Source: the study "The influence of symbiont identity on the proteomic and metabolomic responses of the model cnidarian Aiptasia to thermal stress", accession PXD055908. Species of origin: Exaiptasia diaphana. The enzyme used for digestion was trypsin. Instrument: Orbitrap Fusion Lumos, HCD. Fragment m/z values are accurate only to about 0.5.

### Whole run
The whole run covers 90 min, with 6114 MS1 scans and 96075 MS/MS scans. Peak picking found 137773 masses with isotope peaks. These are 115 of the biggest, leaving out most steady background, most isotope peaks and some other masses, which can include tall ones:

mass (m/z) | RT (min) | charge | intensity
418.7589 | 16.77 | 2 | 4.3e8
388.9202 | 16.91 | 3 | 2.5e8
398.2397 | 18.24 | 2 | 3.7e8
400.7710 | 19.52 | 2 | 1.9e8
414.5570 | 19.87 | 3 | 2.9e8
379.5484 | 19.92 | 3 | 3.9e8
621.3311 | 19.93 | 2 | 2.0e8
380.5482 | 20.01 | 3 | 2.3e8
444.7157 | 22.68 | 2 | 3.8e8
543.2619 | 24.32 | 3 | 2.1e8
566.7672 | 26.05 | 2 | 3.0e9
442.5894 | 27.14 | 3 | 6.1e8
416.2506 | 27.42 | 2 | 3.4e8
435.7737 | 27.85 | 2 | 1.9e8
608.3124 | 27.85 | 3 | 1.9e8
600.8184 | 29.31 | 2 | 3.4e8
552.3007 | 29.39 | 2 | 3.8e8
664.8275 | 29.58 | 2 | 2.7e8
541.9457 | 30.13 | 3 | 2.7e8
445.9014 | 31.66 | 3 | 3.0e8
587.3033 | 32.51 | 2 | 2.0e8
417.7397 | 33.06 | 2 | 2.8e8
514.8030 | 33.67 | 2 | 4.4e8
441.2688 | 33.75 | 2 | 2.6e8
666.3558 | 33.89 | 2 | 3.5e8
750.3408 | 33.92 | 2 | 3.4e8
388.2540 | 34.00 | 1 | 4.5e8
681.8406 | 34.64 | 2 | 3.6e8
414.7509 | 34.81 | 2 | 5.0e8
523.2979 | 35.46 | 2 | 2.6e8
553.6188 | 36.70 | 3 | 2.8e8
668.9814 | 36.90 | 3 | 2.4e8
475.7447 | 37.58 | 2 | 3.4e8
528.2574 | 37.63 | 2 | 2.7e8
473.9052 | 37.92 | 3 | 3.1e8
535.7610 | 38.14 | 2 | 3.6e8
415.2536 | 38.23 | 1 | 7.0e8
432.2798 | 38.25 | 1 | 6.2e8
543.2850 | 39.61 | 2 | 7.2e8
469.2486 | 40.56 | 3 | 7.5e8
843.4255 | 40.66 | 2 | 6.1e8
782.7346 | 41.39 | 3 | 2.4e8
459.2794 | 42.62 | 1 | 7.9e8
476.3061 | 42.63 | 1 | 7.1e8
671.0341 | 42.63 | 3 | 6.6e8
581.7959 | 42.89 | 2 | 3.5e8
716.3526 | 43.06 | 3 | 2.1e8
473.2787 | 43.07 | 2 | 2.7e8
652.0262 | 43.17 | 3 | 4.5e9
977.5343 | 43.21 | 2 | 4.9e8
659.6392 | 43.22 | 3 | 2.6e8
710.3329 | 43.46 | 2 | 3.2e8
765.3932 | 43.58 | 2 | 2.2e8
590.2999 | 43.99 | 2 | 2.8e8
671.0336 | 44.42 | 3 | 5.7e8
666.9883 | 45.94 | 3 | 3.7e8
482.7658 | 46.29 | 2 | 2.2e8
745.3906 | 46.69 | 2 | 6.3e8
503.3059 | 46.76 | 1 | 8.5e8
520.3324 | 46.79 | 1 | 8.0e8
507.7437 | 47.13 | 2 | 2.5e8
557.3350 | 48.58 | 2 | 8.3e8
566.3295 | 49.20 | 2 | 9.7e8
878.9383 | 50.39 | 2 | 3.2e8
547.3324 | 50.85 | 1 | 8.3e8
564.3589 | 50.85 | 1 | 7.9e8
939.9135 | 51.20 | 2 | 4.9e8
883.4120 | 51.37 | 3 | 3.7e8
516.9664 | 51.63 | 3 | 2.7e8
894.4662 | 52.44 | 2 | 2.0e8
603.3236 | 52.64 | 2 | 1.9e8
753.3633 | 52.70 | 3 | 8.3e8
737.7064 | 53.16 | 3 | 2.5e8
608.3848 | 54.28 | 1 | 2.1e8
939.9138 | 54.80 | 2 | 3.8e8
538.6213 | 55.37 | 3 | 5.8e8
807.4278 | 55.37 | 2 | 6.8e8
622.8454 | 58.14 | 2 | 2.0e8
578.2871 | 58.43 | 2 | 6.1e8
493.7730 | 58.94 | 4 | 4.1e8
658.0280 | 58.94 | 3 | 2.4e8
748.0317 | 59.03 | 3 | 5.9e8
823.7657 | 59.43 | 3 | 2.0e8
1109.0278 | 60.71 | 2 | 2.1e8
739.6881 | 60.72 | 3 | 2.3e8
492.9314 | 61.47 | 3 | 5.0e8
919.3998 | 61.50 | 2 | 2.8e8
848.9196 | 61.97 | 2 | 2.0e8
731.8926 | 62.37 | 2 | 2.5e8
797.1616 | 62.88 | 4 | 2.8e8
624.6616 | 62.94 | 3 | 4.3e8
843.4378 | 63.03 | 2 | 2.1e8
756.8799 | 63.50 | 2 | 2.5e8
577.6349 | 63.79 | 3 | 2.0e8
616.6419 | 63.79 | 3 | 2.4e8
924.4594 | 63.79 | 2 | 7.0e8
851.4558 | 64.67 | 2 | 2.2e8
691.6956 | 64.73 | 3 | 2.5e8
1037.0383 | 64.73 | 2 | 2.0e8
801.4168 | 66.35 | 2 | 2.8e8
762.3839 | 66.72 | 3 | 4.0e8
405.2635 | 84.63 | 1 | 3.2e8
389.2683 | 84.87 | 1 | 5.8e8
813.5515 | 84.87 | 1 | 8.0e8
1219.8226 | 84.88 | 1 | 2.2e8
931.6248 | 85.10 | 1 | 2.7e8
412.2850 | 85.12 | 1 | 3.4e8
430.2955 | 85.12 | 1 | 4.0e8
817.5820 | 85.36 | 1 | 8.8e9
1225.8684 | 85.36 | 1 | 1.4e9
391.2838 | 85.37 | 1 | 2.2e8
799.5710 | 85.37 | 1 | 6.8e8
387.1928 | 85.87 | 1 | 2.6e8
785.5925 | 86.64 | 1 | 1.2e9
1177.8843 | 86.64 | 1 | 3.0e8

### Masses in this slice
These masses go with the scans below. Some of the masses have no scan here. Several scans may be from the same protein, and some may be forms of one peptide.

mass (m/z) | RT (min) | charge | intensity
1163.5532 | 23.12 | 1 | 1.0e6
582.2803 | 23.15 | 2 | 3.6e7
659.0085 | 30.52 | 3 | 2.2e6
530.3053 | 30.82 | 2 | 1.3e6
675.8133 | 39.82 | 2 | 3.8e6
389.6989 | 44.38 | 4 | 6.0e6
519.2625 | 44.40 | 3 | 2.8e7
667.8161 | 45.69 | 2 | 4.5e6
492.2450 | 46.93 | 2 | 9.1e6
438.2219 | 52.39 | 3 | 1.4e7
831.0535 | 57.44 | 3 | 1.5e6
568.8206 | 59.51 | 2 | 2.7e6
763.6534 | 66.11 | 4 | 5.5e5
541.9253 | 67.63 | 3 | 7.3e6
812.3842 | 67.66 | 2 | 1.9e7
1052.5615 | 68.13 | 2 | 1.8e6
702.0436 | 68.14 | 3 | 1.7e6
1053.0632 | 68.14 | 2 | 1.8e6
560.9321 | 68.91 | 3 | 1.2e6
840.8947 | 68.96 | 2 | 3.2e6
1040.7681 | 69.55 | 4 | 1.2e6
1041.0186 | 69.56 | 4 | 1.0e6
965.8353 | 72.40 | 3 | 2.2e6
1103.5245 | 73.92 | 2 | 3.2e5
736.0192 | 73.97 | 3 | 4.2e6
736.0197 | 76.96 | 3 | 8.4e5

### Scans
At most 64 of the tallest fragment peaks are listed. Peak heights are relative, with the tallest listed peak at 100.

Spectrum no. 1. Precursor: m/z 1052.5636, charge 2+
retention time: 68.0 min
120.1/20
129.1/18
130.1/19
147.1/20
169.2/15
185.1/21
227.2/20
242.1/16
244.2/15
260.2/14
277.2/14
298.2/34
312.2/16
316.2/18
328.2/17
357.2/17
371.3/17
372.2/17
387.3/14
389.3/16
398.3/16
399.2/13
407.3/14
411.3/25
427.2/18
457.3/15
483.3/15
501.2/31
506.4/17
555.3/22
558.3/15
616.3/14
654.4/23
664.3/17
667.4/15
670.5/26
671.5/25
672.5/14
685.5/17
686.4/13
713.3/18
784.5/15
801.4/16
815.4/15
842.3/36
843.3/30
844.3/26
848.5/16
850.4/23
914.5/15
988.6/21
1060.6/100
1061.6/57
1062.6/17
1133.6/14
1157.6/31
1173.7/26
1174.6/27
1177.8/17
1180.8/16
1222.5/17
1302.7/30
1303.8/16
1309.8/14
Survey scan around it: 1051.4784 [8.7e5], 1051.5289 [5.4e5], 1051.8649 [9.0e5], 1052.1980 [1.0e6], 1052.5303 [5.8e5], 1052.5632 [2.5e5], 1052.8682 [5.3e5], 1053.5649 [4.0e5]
Candidates:
1. TTLASQTVEIPDDVQVFLK 0.99
Source protein: Large ribosomal subunit protein uL6 (A0A913Y6I0)
Fragment annotation: y9 = 1060.6, y9 isotope = 1061.6, b3-H2O = 298.2, y11 = 1302.7, y10 = 1173.7, b2-H2O = 185.1, imm(F) = 120.1, y1 = 147.1, y1-NH3 = 130.1, y1-H2O = 129.1, b3 = 316.2, y4 = 506.4, b7-H2O = 685.5, y3-H2O = 389.3, y11 isotope = 1303.8, y2-H2O = 242.1, y7 = 848.5, b8-H2O = 784.5, b9-NH3 = 914.5, y3 = 407.3, y2 = 260.2, b4 = 387.3

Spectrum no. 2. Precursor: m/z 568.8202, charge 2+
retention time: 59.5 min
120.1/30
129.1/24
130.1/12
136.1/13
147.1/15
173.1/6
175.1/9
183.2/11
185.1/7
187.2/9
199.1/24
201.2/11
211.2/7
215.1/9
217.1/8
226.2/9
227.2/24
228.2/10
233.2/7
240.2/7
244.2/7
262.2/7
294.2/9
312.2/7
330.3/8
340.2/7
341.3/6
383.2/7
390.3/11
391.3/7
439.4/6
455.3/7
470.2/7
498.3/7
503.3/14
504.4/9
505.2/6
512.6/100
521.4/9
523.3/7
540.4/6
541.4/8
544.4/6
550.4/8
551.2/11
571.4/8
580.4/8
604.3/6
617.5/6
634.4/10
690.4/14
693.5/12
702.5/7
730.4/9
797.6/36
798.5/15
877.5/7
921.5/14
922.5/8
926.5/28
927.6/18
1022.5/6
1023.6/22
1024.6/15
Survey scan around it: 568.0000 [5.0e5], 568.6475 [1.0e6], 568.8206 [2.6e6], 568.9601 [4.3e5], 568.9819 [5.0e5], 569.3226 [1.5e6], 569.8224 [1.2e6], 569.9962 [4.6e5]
Candidates:
1. IPEYINLFK 0.99
Source protein: Uncharacterized protein (A0A913Y7A9)
Fragment annotation: y8²⁺ = 512.6, y6 = 797.6, imm(F) = 120.1, y7 = 926.5, y1-H2O = 129.1, y8 = 1023.6, y7 isotope = 927.6, y6 isotope = 798.5, y8 isotope = 1024.6, y1 = 147.1, b4 = 503.3, imm(Y) = 136.1, y3-NH3 = 390.3, a2 = 183.2, y5 = 634.4, b6 = 730.4, y4 = 521.4, y2 = 294.2, b2 = 211.2, b3 = 340.2, a6 = 702.5, a3 = 312.2, y5-NH3 = 617.5

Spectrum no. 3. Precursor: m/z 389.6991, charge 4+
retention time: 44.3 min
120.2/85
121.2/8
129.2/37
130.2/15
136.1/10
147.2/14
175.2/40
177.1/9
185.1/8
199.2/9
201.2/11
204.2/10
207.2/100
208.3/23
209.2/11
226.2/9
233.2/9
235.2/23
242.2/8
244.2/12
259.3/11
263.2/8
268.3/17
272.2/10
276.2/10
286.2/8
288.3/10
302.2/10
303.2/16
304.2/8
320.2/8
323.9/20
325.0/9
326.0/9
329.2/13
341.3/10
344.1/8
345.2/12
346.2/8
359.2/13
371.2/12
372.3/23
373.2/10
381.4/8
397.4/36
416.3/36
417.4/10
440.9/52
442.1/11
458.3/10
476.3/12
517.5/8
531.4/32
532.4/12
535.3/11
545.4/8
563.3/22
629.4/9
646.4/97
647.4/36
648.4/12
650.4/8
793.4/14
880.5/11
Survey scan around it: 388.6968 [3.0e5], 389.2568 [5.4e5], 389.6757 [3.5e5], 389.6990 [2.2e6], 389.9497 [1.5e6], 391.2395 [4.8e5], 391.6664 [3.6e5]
Candidates:
1. DKDGFISFDDLKR 0.99
Source protein: EF-hand domain-containing protein (A0A913Y9Z7)
Fragment annotation: y5 = 646.4, imm(F) = 120.2, y7²⁺ = 440.9, y1 = 175.2, y3 = 416.3, y6²⁺ = 397.4, y5 isotope = 647.4, y4 = 531.4, b5 = 563.3, y5²⁺ = 323.9, y2 = 303.2, y6 = 793.4, b3 = 359.2, b2 = 244.2, y4 isotope = 532.4, y7 = 880.5, a5 = 535.3, y3 isotope = 417.4, b2-H2O = 226.2, y5-NH3 = 629.4, y2-NH3 = 286.2

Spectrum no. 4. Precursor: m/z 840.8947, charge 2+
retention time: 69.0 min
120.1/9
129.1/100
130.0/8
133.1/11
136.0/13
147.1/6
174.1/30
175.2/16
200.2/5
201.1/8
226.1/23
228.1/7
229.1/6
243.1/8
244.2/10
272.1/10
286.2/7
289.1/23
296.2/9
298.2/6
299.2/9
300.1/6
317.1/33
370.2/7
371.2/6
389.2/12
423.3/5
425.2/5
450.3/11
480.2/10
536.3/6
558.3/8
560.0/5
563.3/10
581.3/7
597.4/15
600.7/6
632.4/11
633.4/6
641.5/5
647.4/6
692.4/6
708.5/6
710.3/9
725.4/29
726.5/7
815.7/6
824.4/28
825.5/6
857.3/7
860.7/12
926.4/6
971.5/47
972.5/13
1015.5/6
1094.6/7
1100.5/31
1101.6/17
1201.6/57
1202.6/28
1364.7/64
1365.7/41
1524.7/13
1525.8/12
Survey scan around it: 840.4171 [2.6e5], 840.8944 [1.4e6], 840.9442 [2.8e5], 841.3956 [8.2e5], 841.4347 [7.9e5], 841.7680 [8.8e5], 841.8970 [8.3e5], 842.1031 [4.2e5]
Candidates:
1. [Carbamidomethyl]-VC[Carbamidomethyl]YTEFVQFFQR 0.85
Source protein: EF-hand domain-containing protein (A0A913Y9Z7)
Fragment annotation: a1 = 129.1, y10 = 1364.7, y9 = 1201.6, y7 = 971.5, y10 isotope = 1365.7, b2 = 317.1, y8 = 1100.5, y5 = 725.4, y6 = 824.4, y9 isotope = 1202.6, a2 = 289.1, y8 isotope = 1101.6, y1 = 175.2, y4 = 597.4, y11 = 1524.7, y7 isotope = 972.5, imm(Y) = 136.0, y11 isotope = 1525.8, y3 = 450.3, b4-H2O = 563.3, b3 = 480.2, imm(F) = 120.1, b5 = 710.3, b2-H2O = 299.2, y5 isotope = 726.5, y2-NH3 = 286.2, b4 = 581.3, b6 = 857.3, y6 isotope = 825.5, b5-H2O = 692.4, y5-NH3 = 708.5

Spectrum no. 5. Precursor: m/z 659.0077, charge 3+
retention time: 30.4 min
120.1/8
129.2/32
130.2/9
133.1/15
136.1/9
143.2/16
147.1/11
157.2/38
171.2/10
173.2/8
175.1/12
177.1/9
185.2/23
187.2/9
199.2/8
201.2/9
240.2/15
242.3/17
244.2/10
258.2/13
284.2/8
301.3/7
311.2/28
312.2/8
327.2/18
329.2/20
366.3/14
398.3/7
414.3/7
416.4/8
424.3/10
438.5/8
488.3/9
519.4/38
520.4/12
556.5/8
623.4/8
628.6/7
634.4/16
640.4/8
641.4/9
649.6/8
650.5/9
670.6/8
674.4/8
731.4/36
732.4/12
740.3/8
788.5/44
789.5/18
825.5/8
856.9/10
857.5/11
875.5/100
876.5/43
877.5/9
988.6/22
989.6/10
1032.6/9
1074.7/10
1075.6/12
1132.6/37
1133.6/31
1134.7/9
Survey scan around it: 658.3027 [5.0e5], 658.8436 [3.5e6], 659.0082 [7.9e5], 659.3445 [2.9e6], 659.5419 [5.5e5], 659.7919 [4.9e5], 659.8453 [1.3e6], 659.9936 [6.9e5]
Candidates:
1. QLSSPDETEKQFVLTPR 0.99
Source protein: MADS-box domain-containing protein (A0A913X451)
Fragment annotation: y1-H2O = 157.2, b3-H2O = 311.2, y8 = 988.6, b3 = 329.2, b2 = 242.3, y1 = 175.1, y8 isotope = 989.6, y12³⁺ = 488.3, y3²⁺ = 187.2, imm(F) = 120.1, y11²⁺ = 674.4, b7-NH3 = 740.3, b4-H2O = 398.3, a3 = 301.3

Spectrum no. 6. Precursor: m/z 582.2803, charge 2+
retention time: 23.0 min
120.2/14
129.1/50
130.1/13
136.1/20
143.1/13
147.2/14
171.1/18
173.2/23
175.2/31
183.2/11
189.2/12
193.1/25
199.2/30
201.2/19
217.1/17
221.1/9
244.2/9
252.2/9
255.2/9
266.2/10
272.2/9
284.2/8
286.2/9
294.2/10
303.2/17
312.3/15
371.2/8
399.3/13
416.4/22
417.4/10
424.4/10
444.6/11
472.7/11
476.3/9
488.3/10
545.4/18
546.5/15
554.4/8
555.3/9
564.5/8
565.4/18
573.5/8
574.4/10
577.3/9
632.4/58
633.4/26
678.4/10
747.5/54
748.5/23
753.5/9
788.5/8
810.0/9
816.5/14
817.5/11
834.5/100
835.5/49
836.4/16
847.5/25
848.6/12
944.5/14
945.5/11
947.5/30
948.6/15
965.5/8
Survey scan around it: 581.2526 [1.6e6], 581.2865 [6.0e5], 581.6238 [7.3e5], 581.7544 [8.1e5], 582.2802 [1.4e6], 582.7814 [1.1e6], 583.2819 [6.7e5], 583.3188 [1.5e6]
Candidates:
1. ESLSDSELQR 0.99
Source protein: EF-hand domain-containing protein (A0A913Y9Z7)
Fragment annotation: y7 = 834.5, y5 = 632.4, y6 = 747.5, y7 isotope = 835.5, y1 = 175.2, y8 = 947.5, b2-H2O = 199.2, y5 isotope = 633.4, y6 isotope = 748.5, y3 = 416.4, y4 = 545.4, y2 = 303.2, b2 = 217.1, y8 isotope = 948.6, b3-H2O = 312.3, y7-H2O = 816.5, b4-H2O or y3-NH3 = 399.3, a2 = 189.2, y2-NH3 = 286.2, prec-H2O²⁺ = 573.5

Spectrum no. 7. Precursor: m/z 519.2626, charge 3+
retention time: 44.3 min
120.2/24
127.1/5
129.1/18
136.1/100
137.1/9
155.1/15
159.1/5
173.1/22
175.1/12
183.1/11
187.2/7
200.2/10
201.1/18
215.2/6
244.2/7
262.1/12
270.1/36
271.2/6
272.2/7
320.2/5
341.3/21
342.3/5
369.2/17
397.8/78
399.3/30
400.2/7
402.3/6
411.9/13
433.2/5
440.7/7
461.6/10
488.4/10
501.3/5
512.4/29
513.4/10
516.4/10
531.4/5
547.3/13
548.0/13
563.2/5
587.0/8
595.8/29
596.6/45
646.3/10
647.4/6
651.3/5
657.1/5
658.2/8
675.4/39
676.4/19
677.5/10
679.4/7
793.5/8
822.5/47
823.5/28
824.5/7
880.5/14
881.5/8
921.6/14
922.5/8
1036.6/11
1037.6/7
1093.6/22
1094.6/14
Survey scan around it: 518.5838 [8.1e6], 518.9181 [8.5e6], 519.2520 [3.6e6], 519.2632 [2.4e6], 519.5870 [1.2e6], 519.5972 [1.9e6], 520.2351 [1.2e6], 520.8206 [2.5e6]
Same neutral mass as scan 3, in a different charge state and at about the same time. The peaks in common include that scan's b2, b5, y1, y4, y5, y6, y7 and y7²⁺.
Candidates:
1. DKDGFISFDDLKR 0.99
Source protein: EF-hand domain-containing protein (A0A913Y9Z7)
Fragment annotation: y3-NH3 or b4-NH3 = 399.3, imm(F) = 120.2, b3-H2O = 341.3, y7 = 880.5, y1 = 175.1, b12³⁺ = 461.6, y5 = 646.3, y8-H2O²⁺ = 488.4, y7 isotope = 881.5, y6 = 793.5, y7²⁺ = 440.7, b2 = 244.2, y11²⁺ = 657.1, y4 = 531.4, b5 = 563.2

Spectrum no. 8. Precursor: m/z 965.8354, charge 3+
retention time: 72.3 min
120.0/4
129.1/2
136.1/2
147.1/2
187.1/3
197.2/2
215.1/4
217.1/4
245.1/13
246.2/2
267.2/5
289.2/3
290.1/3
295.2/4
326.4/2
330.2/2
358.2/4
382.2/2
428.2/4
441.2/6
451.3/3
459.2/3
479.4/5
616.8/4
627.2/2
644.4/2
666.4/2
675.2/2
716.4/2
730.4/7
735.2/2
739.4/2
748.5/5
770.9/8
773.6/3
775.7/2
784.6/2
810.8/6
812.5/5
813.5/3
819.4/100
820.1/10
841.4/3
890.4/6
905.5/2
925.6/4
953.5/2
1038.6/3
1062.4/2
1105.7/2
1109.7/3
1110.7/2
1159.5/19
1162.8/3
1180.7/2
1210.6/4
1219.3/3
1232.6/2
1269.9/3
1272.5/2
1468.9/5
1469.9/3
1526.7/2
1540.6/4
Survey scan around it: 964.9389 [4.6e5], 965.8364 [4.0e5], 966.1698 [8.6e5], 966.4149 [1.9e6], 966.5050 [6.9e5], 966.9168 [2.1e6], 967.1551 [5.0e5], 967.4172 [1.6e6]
Candidates:
1. DEITLDGNDLELVSNSAALIHQSTLVK 0.99
Source protein: Large ribosomal subunit protein uL6 (A0A913Y6I0)
Fragment annotation: b2 = 245.1, b4-H2O = 441.2, y14 = 1468.9, y7 = 812.5, a2 = 217.1, b3 = 358.2, y8 = 925.6, b4 = 459.2, y14 isotope = 1469.9, y24²⁺ = 1269.9, y10 = 1109.7, y9 = 1038.6, y23²⁺ = 1219.3, a3 = 330.2, y11 = 1180.7, y14²⁺ = 735.2, y10 isotope = 1110.7

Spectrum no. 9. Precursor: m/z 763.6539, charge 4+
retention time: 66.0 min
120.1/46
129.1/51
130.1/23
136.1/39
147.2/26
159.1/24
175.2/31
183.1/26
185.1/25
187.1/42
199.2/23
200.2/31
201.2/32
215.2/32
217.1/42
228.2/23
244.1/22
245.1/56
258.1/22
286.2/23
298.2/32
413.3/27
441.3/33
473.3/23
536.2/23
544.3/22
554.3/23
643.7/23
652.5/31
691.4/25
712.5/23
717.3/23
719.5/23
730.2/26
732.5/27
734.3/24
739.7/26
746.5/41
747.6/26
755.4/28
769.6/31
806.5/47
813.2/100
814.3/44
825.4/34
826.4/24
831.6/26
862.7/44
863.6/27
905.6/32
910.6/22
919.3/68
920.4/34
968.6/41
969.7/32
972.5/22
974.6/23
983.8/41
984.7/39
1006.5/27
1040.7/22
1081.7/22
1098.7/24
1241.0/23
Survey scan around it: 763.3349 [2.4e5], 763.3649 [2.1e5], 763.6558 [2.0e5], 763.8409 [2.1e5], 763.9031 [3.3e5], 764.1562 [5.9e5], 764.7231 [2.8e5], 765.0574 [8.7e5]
Relative to scan 8, this peptide measures about 156.10 Da heavier. The peaks in common include that scan's b2. Moved by the same mass, divided by the ion's charge: scan 8's y7 to 968.6 (y8 here), y8 to 1081.7 (y9 here), y14²⁺ to 813.2 (y15²⁺ here).
Candidates:
1. DEITLDGNDLELVSNSAALIHQSTLVKR 0.99
Source protein: Large ribosomal subunit protein uL6 (A0A913Y6I0)
Fragment annotation: y15²⁺ = 813.2, y17²⁺ = 919.3, b2 = 245.1, y16²⁺ = 862.7, a2 = 217.1, y8 = 968.6, y18²⁺ = 983.8, y8 isotope = 969.7, y14²⁺ = 769.6, y1 = 175.2, y20³⁺ = 732.5, y7 = 831.6, y18-H2O²⁺ = 974.6, y23²⁺ = 1241.0, y2-NH3 = 286.2, y13²⁺ = 712.5, b5-H2O = 554.3, y9 = 1081.7

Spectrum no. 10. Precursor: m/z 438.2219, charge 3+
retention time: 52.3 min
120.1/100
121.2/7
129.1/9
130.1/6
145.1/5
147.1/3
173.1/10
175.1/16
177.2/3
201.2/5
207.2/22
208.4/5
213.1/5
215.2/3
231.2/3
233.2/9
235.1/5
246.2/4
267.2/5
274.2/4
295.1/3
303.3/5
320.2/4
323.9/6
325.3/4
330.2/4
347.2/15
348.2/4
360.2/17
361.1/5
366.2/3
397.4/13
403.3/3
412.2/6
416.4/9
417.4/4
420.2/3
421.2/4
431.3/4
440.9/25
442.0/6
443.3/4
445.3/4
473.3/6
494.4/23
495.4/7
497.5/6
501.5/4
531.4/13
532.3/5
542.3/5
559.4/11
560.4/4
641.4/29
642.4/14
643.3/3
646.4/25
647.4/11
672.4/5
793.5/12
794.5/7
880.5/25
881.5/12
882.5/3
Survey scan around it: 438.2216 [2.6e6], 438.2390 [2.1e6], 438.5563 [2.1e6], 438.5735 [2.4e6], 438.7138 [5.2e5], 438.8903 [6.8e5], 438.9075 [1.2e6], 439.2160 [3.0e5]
Against scan 7, this peptide measures about 243.12 Da lighter. Shared peaks include scan 7's y1, y4, y5, y6, y7 and y7²⁺. Moved by the same mass: that scan's b5 to 320.2 (b3 here).
Candidates:
1. DGFISFDDLKR 0.99
Source protein: EF-hand domain-containing protein (A0A913Y9Z7)
Fragment annotation: imm(F) = 120.1, y7²⁺ = 440.9, y5 = 646.4, y7 = 880.5, y1 = 175.1, y4 = 531.4, y6²⁺ = 397.4, y7 isotope = 881.5, y6 = 793.5, y5 isotope = 647.4, b2 = 173.1, y3 = 416.4, y6 isotope = 794.5, y5²⁺ = 323.9, y4 isotope = 532.3, y2 = 303.3, a2 = 145.1, b3 = 320.2

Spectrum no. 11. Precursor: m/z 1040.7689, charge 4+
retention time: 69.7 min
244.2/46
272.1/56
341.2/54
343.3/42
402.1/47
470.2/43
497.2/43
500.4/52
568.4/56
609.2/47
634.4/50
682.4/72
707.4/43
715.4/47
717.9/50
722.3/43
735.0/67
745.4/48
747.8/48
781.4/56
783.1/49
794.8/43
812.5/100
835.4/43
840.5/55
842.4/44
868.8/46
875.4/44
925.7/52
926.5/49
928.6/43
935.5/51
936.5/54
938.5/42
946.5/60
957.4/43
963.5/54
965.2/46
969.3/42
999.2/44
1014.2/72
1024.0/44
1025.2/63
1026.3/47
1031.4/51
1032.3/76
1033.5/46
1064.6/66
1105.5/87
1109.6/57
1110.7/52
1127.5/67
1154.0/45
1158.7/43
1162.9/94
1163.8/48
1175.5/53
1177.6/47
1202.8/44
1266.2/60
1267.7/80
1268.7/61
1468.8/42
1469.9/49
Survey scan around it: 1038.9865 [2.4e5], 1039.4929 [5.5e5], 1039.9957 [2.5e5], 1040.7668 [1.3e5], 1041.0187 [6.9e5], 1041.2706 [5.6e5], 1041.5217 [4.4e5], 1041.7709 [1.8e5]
Candidates:
1. DGVSC[Carbamidomethyl]YNSPGVKDEITLDGNDLELVSNSAALIHQSTLVK selected as M+1 0.85
Source protein: Large ribosomal subunit protein uL6 (A0A913Y6I0)
Fragment annotation: y7 = 812.5, y22²⁺ = 1162.9, y21²⁺ = 1105.5, y12 = 1267.7, b6 = 682.4, y12 isotope = 1268.7, y10 = 1109.6, b3 = 272.1, b22²⁺ = 1175.5, y8 = 925.7, a3 = 244.2, y14 = 1468.8

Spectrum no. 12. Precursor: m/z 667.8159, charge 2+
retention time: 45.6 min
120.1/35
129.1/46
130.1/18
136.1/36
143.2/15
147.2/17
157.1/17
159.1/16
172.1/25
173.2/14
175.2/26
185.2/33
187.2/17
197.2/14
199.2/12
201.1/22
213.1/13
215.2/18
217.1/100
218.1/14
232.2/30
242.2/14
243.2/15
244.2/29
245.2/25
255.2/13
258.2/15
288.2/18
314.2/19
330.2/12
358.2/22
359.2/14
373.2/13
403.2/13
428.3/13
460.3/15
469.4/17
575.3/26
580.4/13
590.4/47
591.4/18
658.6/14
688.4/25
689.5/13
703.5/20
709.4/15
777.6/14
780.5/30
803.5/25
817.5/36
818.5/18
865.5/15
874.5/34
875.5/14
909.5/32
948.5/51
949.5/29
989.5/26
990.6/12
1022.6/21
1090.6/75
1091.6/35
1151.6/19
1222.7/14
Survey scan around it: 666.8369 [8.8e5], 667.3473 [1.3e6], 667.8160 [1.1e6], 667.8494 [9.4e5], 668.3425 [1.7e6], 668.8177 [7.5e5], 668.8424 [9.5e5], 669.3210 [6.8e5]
Candidates:
1. MITDADIDLDGR 0.99
Source protein: EF-hand domain-containing protein (A0A913Y9Z7)
Fragment annotation: a2 = 217.1, y10 = 1090.6, y10 isotope = 1091.6, y8 = 874.5, y2 = 232.2, y1 = 175.2, y5 = 575.3, y9 = 989.5, y6 = 688.4, b2 = 245.2, y7 = 803.5, y2-NH3 = 215.2, y1-H2O = 157.1, y4 = 460.3, y6 isotope = 689.5, y3-NH3 = 330.2, y9 isotope = 990.6

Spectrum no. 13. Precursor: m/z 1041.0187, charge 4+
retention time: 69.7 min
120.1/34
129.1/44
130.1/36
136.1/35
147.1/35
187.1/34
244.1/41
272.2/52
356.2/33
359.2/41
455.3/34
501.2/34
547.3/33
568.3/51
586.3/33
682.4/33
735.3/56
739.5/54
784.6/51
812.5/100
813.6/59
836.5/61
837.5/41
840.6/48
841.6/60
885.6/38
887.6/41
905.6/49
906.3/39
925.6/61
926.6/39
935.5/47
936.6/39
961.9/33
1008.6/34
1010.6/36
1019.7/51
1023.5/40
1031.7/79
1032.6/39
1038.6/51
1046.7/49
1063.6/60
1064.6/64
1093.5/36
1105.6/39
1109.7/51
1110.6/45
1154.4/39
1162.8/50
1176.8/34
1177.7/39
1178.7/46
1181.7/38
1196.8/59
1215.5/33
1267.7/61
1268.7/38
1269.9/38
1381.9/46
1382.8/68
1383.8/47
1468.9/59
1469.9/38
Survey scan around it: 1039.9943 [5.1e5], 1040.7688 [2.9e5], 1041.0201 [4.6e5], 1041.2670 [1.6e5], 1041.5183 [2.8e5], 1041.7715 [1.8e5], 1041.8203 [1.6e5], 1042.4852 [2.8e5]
Candidates:
1. DGVSC[Carbamidomethyl]YNSPGVKDEITLDGNDLELVSNSAALIHQSTLVK selected as M+2 0.95
Source protein: Large ribosomal subunit protein uL6 (A0A913Y6I0)
Fragment annotation: y7 = 812.5, y12 = 1267.7, y8 = 925.6, y7 isotope = 813.6, y14 = 1468.9, b3 = 272.2, y9 = 1038.6, y19²⁺ = 1019.7, y10 = 1109.7, y22²⁺ = 1162.8, y13 = 1381.9, y1-H2O = 129.1, a3 = 244.1, b4 or y3 = 359.2, y21²⁺ = 1105.6, y8 isotope = 926.6, y12 isotope = 1268.7, y14 isotope = 1469.9, y1 = 147.1, imm(Y) = 136.1, b5-H2O = 501.2, y5 = 547.3

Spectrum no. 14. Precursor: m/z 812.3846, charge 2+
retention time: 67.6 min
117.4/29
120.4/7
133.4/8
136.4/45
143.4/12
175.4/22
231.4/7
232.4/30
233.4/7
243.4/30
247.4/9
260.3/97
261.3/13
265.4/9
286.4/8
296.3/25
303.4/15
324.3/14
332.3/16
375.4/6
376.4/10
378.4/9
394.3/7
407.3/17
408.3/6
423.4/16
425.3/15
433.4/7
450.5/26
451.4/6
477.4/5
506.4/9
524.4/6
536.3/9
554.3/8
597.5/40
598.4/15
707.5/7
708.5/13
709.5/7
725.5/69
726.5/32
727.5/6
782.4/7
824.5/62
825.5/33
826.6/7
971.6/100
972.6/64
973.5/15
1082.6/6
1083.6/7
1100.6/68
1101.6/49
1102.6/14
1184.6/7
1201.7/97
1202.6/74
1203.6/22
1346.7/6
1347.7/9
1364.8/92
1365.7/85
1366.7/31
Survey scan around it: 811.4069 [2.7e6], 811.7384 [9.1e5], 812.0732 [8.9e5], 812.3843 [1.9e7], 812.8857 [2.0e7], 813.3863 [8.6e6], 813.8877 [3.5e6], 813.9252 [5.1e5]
Relative to scan 4, the neutral mass is about 57.02 Da lighter. Recurring here: that scan's y3, y4, y5, y6, y7, y8, y9 and y10. Shifted by that mass: scan 4's b2 to 260.3, b3 to 423.4, b4 to 524.4.
Candidates:
1. VC[Carbamidomethyl]YTEFVQFFQR 0.99
Source protein: EF-hand domain-containing protein (A0A913Y9Z7)
Fragment annotation: y7 = 971.6, y9 = 1201.7, b2 = 260.3, y10 = 1364.8, y10 isotope = 1365.7, y9 isotope = 1202.6, y5 = 725.5, y8 = 1100.6, y7 isotope = 972.6, y6 = 824.5, y8 isotope = 1101.6, imm(Y) = 136.4, y4 = 597.5, y6 isotope = 825.5, y5 isotope = 726.5, y3 = 450.5, y1 = 175.4, b3 = 423.4, y4 isotope = 598.4, y2 = 303.4, y5-NH3 = 708.5, y10-NH3 = 1347.7, b4-H2O = 506.4, y8-NH3 = 1083.6, y5-H2O = 707.5, y5-NH3 isotope = 709.5, y3-NH3 = 433.4, b6-H2O = 782.4, y9-NH3 = 1184.6, y3 isotope = 451.4, b4 = 524.4, y10-H2O = 1346.7, y8-H2O = 1082.6

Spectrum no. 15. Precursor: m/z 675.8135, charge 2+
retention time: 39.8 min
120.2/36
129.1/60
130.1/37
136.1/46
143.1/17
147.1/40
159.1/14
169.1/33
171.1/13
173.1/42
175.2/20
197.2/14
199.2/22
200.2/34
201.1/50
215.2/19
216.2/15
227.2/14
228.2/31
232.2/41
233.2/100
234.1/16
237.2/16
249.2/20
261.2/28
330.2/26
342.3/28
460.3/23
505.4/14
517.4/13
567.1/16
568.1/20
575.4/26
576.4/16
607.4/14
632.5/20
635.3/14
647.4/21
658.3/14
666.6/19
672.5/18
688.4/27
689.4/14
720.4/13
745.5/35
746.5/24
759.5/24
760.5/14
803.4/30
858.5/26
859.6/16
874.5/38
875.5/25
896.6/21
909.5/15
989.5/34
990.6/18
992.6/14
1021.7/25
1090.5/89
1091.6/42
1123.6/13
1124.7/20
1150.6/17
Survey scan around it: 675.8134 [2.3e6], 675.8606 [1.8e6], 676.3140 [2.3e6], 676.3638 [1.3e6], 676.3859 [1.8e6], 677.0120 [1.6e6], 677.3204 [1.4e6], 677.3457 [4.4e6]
Relative to scan 12, this peptide measures about 16.00 Da heavier. Recurring here: that scan's y2, y4, y5, y6, y7, y8, y9 and y10. Shifted by that mass: that scan's b2 to 261.2.
Candidates:
1. M[Oxidation]ITDADIDLDGR 0.99
Source protein: EF-hand domain-containing protein (A0A913Y9Z7)
Fragment annotation: a2 = 233.2, y10 = 1090.5, y10 isotope = 1091.6, y2 = 232.2, y8 = 874.5, a1 = 120.2, y9 = 989.5, y7 = 803.4, b2 = 261.2, y6 = 688.4, y3-NH3 = 330.2, y5 = 575.4, y8 isotope = 875.5, y4 = 460.3, y1 = 175.2, y9 isotope = 990.6, y6 isotope = 689.4, a6 = 635.3

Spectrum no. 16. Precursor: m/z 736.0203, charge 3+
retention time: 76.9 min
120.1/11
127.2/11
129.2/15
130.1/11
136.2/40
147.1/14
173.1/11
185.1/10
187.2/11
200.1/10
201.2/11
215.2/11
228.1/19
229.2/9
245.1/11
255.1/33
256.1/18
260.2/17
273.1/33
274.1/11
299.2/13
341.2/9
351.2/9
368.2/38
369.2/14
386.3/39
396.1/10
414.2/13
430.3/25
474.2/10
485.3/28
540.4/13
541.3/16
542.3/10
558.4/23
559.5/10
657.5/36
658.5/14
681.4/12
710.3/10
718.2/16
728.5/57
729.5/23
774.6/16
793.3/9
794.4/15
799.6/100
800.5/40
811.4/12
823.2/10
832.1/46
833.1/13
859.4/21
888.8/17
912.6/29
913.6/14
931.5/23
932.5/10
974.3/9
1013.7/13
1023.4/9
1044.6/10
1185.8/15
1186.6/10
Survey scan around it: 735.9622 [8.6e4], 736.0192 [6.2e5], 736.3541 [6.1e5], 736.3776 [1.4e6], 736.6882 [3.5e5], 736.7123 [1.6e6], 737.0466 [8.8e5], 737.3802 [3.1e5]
Candidates:
1. DGSGNIDLNEFLHLMTSSQK 0.99
Source protein: EF-hand domain-containing protein (A0A913Y9Z7)
Fragment annotation: y14²⁺ = 832.1, y8 = 931.5, y15²⁺ = 888.8, b3 = 260.2, y12²⁺ = 718.2, y13²⁺ = 774.6, y7 = 794.4, y1 = 147.1, b5-NH3 = 414.2, y6 = 681.4, imm(F) = 120.1, b2 = 173.1, y9 = 1044.6, y8 isotope = 932.5, y6²⁺ = 341.2, y17²⁺ = 974.3

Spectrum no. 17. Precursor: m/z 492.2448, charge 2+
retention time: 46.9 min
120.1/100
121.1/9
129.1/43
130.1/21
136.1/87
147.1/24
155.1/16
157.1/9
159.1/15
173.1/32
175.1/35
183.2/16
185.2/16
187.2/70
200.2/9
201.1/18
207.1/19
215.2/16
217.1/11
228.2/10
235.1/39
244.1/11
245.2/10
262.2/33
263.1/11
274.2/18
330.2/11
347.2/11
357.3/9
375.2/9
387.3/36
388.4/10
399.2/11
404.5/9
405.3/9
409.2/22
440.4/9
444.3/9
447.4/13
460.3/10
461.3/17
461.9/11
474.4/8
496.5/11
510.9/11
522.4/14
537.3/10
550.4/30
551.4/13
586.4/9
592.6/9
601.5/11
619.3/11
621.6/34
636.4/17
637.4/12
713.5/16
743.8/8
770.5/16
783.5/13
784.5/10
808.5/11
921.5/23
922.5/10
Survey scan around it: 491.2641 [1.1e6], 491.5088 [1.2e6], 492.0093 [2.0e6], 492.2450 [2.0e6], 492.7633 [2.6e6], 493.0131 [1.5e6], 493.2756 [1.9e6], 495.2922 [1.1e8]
Candidates:
1. EAFNLFDK 0.95
Source protein: EF-hand domain-containing protein (A0A913Y9Z7)
Fragment annotation: imm(F) = 120.1, y1-H2O = 129.1, y2 = 262.2, a2 = 173.1, y1 = 147.1, y3 = 409.2, b2 = 201.1, y5 = 636.4, b2-H2O = 183.2, y4 = 522.4, y6 = 783.5, y5-NH3 = 619.3, y2-H2O = 244.1, b3-H2O = 330.2, b4-H2O = 444.3

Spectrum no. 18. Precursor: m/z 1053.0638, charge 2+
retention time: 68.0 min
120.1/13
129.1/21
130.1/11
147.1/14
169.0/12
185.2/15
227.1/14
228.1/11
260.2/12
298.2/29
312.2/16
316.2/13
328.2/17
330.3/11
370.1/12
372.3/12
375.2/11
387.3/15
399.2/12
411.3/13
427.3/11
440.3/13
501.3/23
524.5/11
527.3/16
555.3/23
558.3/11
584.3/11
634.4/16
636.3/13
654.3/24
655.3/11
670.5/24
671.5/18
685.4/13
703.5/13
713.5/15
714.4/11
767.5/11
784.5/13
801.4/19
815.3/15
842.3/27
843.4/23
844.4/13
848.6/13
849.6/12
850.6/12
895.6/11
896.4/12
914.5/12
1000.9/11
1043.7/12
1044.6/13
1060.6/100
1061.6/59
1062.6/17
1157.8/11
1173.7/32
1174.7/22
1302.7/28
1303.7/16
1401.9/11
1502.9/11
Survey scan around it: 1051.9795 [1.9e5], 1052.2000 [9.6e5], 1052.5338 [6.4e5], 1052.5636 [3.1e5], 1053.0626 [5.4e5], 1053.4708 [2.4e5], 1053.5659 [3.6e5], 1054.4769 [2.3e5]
Candidates:
1. TTLASQTVEIPDDVQVFLK selected as M+1 0.99
Source protein: Large ribosomal subunit protein uL6 (A0A913Y6I0)
Fragment annotation: y9 = 1060.6, y9 isotope = 1061.6, y10 = 1173.7, b3-H2O = 298.2, y11 = 1302.7, y10 isotope = 1174.7, y1-H2O = 129.1, y5 = 634.4, y11 isotope = 1303.7, b2-H2O = 185.2, b4 = 387.3, y1 = 147.1, b7-H2O = 685.4, y7 = 848.6, b3 = 316.2, b7 = 703.5, b8-H2O = 784.5, imm(F) = 120.1, b10 = 1044.6, y2 = 260.2, prec-H2O²⁺ = 1043.7, b9-NH3 = 914.5, b6-H2O = 584.3, y13 = 1502.9, y12 = 1401.9

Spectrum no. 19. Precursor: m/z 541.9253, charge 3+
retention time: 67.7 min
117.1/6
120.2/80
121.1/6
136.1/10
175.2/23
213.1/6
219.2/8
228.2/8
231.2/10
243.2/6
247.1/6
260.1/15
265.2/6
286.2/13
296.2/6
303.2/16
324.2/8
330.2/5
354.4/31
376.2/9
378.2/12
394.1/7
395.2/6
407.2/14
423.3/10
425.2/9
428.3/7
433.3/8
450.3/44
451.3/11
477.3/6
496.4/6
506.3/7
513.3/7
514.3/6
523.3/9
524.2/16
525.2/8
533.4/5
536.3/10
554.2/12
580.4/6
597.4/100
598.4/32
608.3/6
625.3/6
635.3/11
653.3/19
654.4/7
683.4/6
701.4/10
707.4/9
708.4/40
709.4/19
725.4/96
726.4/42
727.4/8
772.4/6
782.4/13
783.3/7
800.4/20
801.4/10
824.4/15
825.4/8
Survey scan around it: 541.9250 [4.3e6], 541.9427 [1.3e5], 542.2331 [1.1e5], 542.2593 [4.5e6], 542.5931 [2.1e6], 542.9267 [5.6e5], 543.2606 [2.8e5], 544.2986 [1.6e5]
The same neutral mass as scan 14, in a different charge state and at about the same time. Shared peaks include scan 14's b3, b4, y1, y2, y3, y4, y5 and y6.
Candidates:
1. VC[Carbamidomethyl]YTEFVQFFQR 0.99
Source protein: EF-hand domain-containing protein (A0A913Y9Z7)
Fragment annotation: y4 = 597.4, y5 = 725.4, imm(F) = 120.2, y3 = 450.3, y5 isotope = 726.4, y5-NH3 = 708.4, y4 isotope = 598.4, y1 = 175.2, b6 = 800.4, y5-NH3 isotope = 709.4, b5 = 653.3, y2 = 303.2, b4 = 524.2, y6 = 824.4, b2 = 260.1, b6-H2O = 782.4, y2-NH3 = 286.2, y3 isotope = 451.3, b5-H2O = 635.3, b3 = 423.3, imm(Y) = 136.1, prec-H2O³⁺ = 536.3, b6 isotope = 801.4, y5-H2O = 707.4, y6 isotope = 825.4, b5 isotope = 654.4, b6-H2O isotope = 783.3, y4-NH3 = 580.4, a5 = 625.3

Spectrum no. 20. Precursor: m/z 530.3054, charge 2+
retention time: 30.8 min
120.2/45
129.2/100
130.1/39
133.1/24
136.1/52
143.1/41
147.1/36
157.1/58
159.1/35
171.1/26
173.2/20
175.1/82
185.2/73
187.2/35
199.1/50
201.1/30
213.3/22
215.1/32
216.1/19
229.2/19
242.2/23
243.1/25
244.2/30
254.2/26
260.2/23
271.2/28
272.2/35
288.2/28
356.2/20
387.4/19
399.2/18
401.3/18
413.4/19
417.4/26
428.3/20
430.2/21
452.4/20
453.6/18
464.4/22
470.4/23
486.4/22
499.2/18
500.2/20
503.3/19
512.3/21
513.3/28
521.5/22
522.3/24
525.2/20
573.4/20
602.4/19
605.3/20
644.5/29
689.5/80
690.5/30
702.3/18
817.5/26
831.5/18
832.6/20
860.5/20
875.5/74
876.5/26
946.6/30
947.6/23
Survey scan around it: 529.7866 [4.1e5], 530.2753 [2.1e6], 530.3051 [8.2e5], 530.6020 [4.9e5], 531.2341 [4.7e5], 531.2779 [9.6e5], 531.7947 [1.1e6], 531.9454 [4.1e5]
Candidates:
1. LASVSVDQIK 0.99
Source protein: Uncharacterized protein (A0A913Y7A9)
Fragment annotation: y1-H2O = 129.2, y6 = 689.5, y8 = 875.5, b2 = 185.2, a2 = 157.1, y1 = 147.1, b3 = 272.2, y9 = 946.6, y6 isotope = 690.5, a3 = 244.2, y8 isotope = 876.5, b3-H2O = 254.2, y2 = 260.2, y9 isotope = 947.6, y2-H2O = 242.2, prec-H2O²⁺ = 521.5, y5 = 602.4, y4 = 503.3

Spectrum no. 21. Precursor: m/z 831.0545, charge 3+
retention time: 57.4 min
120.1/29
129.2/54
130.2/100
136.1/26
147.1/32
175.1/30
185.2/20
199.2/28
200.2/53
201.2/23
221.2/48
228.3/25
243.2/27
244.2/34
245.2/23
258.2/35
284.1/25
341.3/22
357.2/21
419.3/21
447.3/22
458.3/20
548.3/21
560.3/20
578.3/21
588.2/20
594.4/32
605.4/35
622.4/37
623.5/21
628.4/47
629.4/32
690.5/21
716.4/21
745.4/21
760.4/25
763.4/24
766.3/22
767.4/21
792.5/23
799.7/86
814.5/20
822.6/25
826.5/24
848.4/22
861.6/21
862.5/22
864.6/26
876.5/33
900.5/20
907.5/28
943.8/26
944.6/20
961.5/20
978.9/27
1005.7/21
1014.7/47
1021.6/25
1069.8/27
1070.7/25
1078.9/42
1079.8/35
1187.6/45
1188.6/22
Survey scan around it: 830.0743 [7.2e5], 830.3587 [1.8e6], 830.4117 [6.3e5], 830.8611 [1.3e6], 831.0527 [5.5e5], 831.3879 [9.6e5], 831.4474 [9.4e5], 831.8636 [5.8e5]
Candidates:
1. TFDQLYADAQTSEIDTIDKC[Carbamidomethyl]R selected as M+1 0.65
Source protein: a variant or close relative of Uncharacterized protein (A0A913Y7A9), if the peptide is right
Fragment annotation: a2 = 221.2, b18²⁺ = 1014.7, b19²⁺ = 1078.9, b5 = 605.4, y1 = 175.1, imm(F) = 120.1, y7 = 907.5, y16²⁺ = 943.8, imm(Y) = 136.1, y14²⁺ = 826.5, y6 = 792.5, y4 = 578.3, b18-H2O²⁺ = 1005.7, b16²⁺ = 900.5, y4-H2O = 560.3, b5-NH3 = 588.2

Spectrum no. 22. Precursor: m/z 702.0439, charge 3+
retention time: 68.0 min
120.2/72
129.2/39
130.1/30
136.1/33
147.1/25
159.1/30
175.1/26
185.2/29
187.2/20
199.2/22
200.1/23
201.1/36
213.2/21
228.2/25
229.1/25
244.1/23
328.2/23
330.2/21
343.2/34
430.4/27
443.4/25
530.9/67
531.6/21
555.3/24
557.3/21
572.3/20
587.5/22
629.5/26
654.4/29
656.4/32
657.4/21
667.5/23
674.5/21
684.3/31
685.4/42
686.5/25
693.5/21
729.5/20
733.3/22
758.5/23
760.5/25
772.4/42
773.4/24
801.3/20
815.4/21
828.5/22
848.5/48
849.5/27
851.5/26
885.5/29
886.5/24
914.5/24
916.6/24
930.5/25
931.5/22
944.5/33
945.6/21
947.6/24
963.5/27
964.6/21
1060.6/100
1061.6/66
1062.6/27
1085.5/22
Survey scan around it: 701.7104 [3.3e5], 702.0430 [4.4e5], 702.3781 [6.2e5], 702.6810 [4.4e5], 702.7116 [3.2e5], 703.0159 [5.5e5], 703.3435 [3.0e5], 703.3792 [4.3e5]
The same neutral mass as scan 1, at another charge and at about the same time. Recurring here: that scan's y1, y7 and y9.
Candidates:
1. TTLASQTVEIPDDVQVFLK 0.90
Source protein: Large ribosomal subunit protein uL6 (A0A913Y6I0)
Fragment annotation: y9 = 1060.6, imm(F) = 120.2, y9²⁺ = 530.9, y9 isotope = 1061.6, y7 = 848.5, b7-H2O = 685.4, y1-H2O = 129.2, y8 = 963.5, a2 = 175.1, y1 = 147.1, y6 = 733.3, y10²⁺ = 587.5, y8 isotope = 964.6

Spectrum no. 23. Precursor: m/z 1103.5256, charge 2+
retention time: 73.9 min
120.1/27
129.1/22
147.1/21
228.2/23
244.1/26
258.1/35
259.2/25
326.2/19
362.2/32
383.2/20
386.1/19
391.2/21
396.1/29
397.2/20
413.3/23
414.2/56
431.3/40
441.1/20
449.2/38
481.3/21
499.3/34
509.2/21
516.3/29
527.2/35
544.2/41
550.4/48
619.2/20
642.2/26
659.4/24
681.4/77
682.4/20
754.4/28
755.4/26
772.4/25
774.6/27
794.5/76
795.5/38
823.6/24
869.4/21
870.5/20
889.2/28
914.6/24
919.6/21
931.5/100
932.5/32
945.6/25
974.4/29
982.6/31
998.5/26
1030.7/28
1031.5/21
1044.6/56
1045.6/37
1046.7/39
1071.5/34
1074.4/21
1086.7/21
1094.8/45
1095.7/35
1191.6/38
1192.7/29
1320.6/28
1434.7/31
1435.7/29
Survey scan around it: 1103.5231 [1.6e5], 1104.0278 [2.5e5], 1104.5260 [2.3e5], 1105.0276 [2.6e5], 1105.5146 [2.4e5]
The same neutral mass as scan 16, at another charge, but 3 min earlier. The peaks in common include that scan's y1, y6, y7, y8, y9 and y13²⁺.
Candidates:
1. DGSGNIDLNEFLHLMTSSQK 0.99
Source protein: EF-hand domain-containing protein (A0A913Y9Z7)
Fragment annotation: y8 = 931.5, y6 = 681.4, y7 = 794.5, y9 = 1044.6, b5-NH3 = 414.2, y5 = 550.4, prec-H2O²⁺ = 1094.8, b6 = 544.2, b5 = 431.3, y7 isotope = 795.5, y4 = 449.2, y10 = 1191.6, y9 isotope = 1045.6, b6-NH3 = 527.2, y2-NH3 = 258.1, y8 isotope = 932.5, y3 = 362.2, y12 = 1434.7, y10 isotope = 1192.7, y12 isotope = 1435.7, a6 = 516.3, b8-H2O = 754.4, y11 = 1320.6, b19²⁺ = 1030.7, y13²⁺ = 774.6, imm(F) = 120.1, b7-NH3 = 642.2, b10-NH3 = 998.5, y16²⁺ = 945.6, b8 = 772.4, b5-H2O = 413.3, y1-H2O = 129.1, y1 = 147.1, b9-NH3 = 869.4, y6 isotope = 682.4

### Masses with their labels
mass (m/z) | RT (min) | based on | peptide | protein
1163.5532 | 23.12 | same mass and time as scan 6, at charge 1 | ESLSDSELQR | EF-hand domain-containing protein (A0A913Y9Z7)
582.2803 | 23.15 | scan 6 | ESLSDSELQR | EF-hand domain-containing protein (A0A913Y9Z7)
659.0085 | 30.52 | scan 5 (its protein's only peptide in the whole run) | QLSSPDETEKQFVLTPR | MADS-box domain-containing protein (A0A913X451) (rests on one peptide)
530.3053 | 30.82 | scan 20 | LASVSVDQIK | Uncharacterized protein (A0A913Y7A9)
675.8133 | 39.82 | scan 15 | M[Oxidation]ITDADIDLDGR | EF-hand domain-containing protein (A0A913Y9Z7)
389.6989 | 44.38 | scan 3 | DKDGFISFDDLKR | EF-hand domain-containing protein (A0A913Y9Z7)
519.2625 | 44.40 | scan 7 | DKDGFISFDDLKR | EF-hand domain-containing protein (A0A913Y9Z7)
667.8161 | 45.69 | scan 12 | MITDADIDLDGR | EF-hand domain-containing protein (A0A913Y9Z7)
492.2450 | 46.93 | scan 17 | EAFNLFDK | EF-hand domain-containing protein (A0A913Y9Z7)
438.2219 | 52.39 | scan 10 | DGFISFDDLKR | EF-hand domain-containing protein (A0A913Y9Z7)
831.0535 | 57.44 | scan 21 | TFDQLYADAQTSEIDTIDKC[Carbamidomethyl]R selected as M+1 (uncertain) | a variant or close relative of Uncharacterized protein (A0A913Y7A9), if the peptide is right
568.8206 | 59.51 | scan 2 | IPEYINLFK | Uncharacterized protein (A0A913Y7A9)
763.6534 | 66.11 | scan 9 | DEITLDGNDLELVSNSAALIHQSTLVKR | Large ribosomal subunit protein uL6 (A0A913Y6I0)
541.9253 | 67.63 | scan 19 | VC[Carbamidomethyl]YTEFVQFFQR | EF-hand domain-containing protein (A0A913Y9Z7)
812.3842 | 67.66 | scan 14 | VC[Carbamidomethyl]YTEFVQFFQR | EF-hand domain-containing protein (A0A913Y9Z7)
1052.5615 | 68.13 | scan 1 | TTLASQTVEIPDDVQVFLK | Large ribosomal subunit protein uL6 (A0A913Y6I0)
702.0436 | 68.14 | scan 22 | TTLASQTVEIPDDVQVFLK | Large ribosomal subunit protein uL6 (A0A913Y6I0)
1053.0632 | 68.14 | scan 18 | TTLASQTVEIPDDVQVFLK selected as M+1 | Large ribosomal subunit protein uL6 (A0A913Y6I0)
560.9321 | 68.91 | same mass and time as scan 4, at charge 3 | [Carbamidomethyl]-VC[Carbamidomethyl]YTEFVQFFQR | EF-hand domain-containing protein (A0A913Y9Z7)
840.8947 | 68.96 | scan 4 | [Carbamidomethyl]-VC[Carbamidomethyl]YTEFVQFFQR | EF-hand domain-containing protein (A0A913Y9Z7)
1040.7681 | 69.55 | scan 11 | DGVSC[Carbamidomethyl]YNSPGVKDEITLDGNDLELVSNSAALIHQSTLVK selected as M+1 | Large ribosomal subunit protein uL6 (A0A913Y6I0)
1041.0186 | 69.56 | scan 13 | DGVSC[Carbamidomethyl]YNSPGVKDEITLDGNDLELVSNSAALIHQSTLVK selected as M+2 | Large ribosomal subunit protein uL6 (A0A913Y6I0)
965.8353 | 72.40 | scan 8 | DEITLDGNDLELVSNSAALIHQSTLVK | Large ribosomal subunit protein uL6 (A0A913Y6I0)
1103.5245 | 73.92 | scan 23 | DGSGNIDLNEFLHLMTSSQK | EF-hand domain-containing protein (A0A913Y9Z7)
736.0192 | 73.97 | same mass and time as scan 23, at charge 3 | DGSGNIDLNEFLHLMTSSQK | EF-hand domain-containing protein (A0A913Y9Z7)
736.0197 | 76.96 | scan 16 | DGSGNIDLNEFLHLMTSSQK | EF-hand domain-containing protein (A0A913Y9Z7)

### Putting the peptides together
- Scans 1, 8, 9, 11, 13, 18 and 22: 4 peptides of Large ribosomal subunit protein uL6 (A0A913Y6I0). These scans cover residues 3-21 and 128-167 of its 189 residues.
- Scans 2 and 20: 2 peptides of Uncharacterized protein (A0A913Y7A9). These scans cover residues 421-429 and 585-594 of its 618 residues. Scan 21 may belong here too.
- Scans 3, 4, 6, 7, 10, 12, 14, 15, 16, 17, 19 and 23: 7 peptides of EF-hand domain-containing protein (A0A913Y9Z7). These scans cover residues 47-54, 91-110, 126-138 and 145-178 of its 180 residues.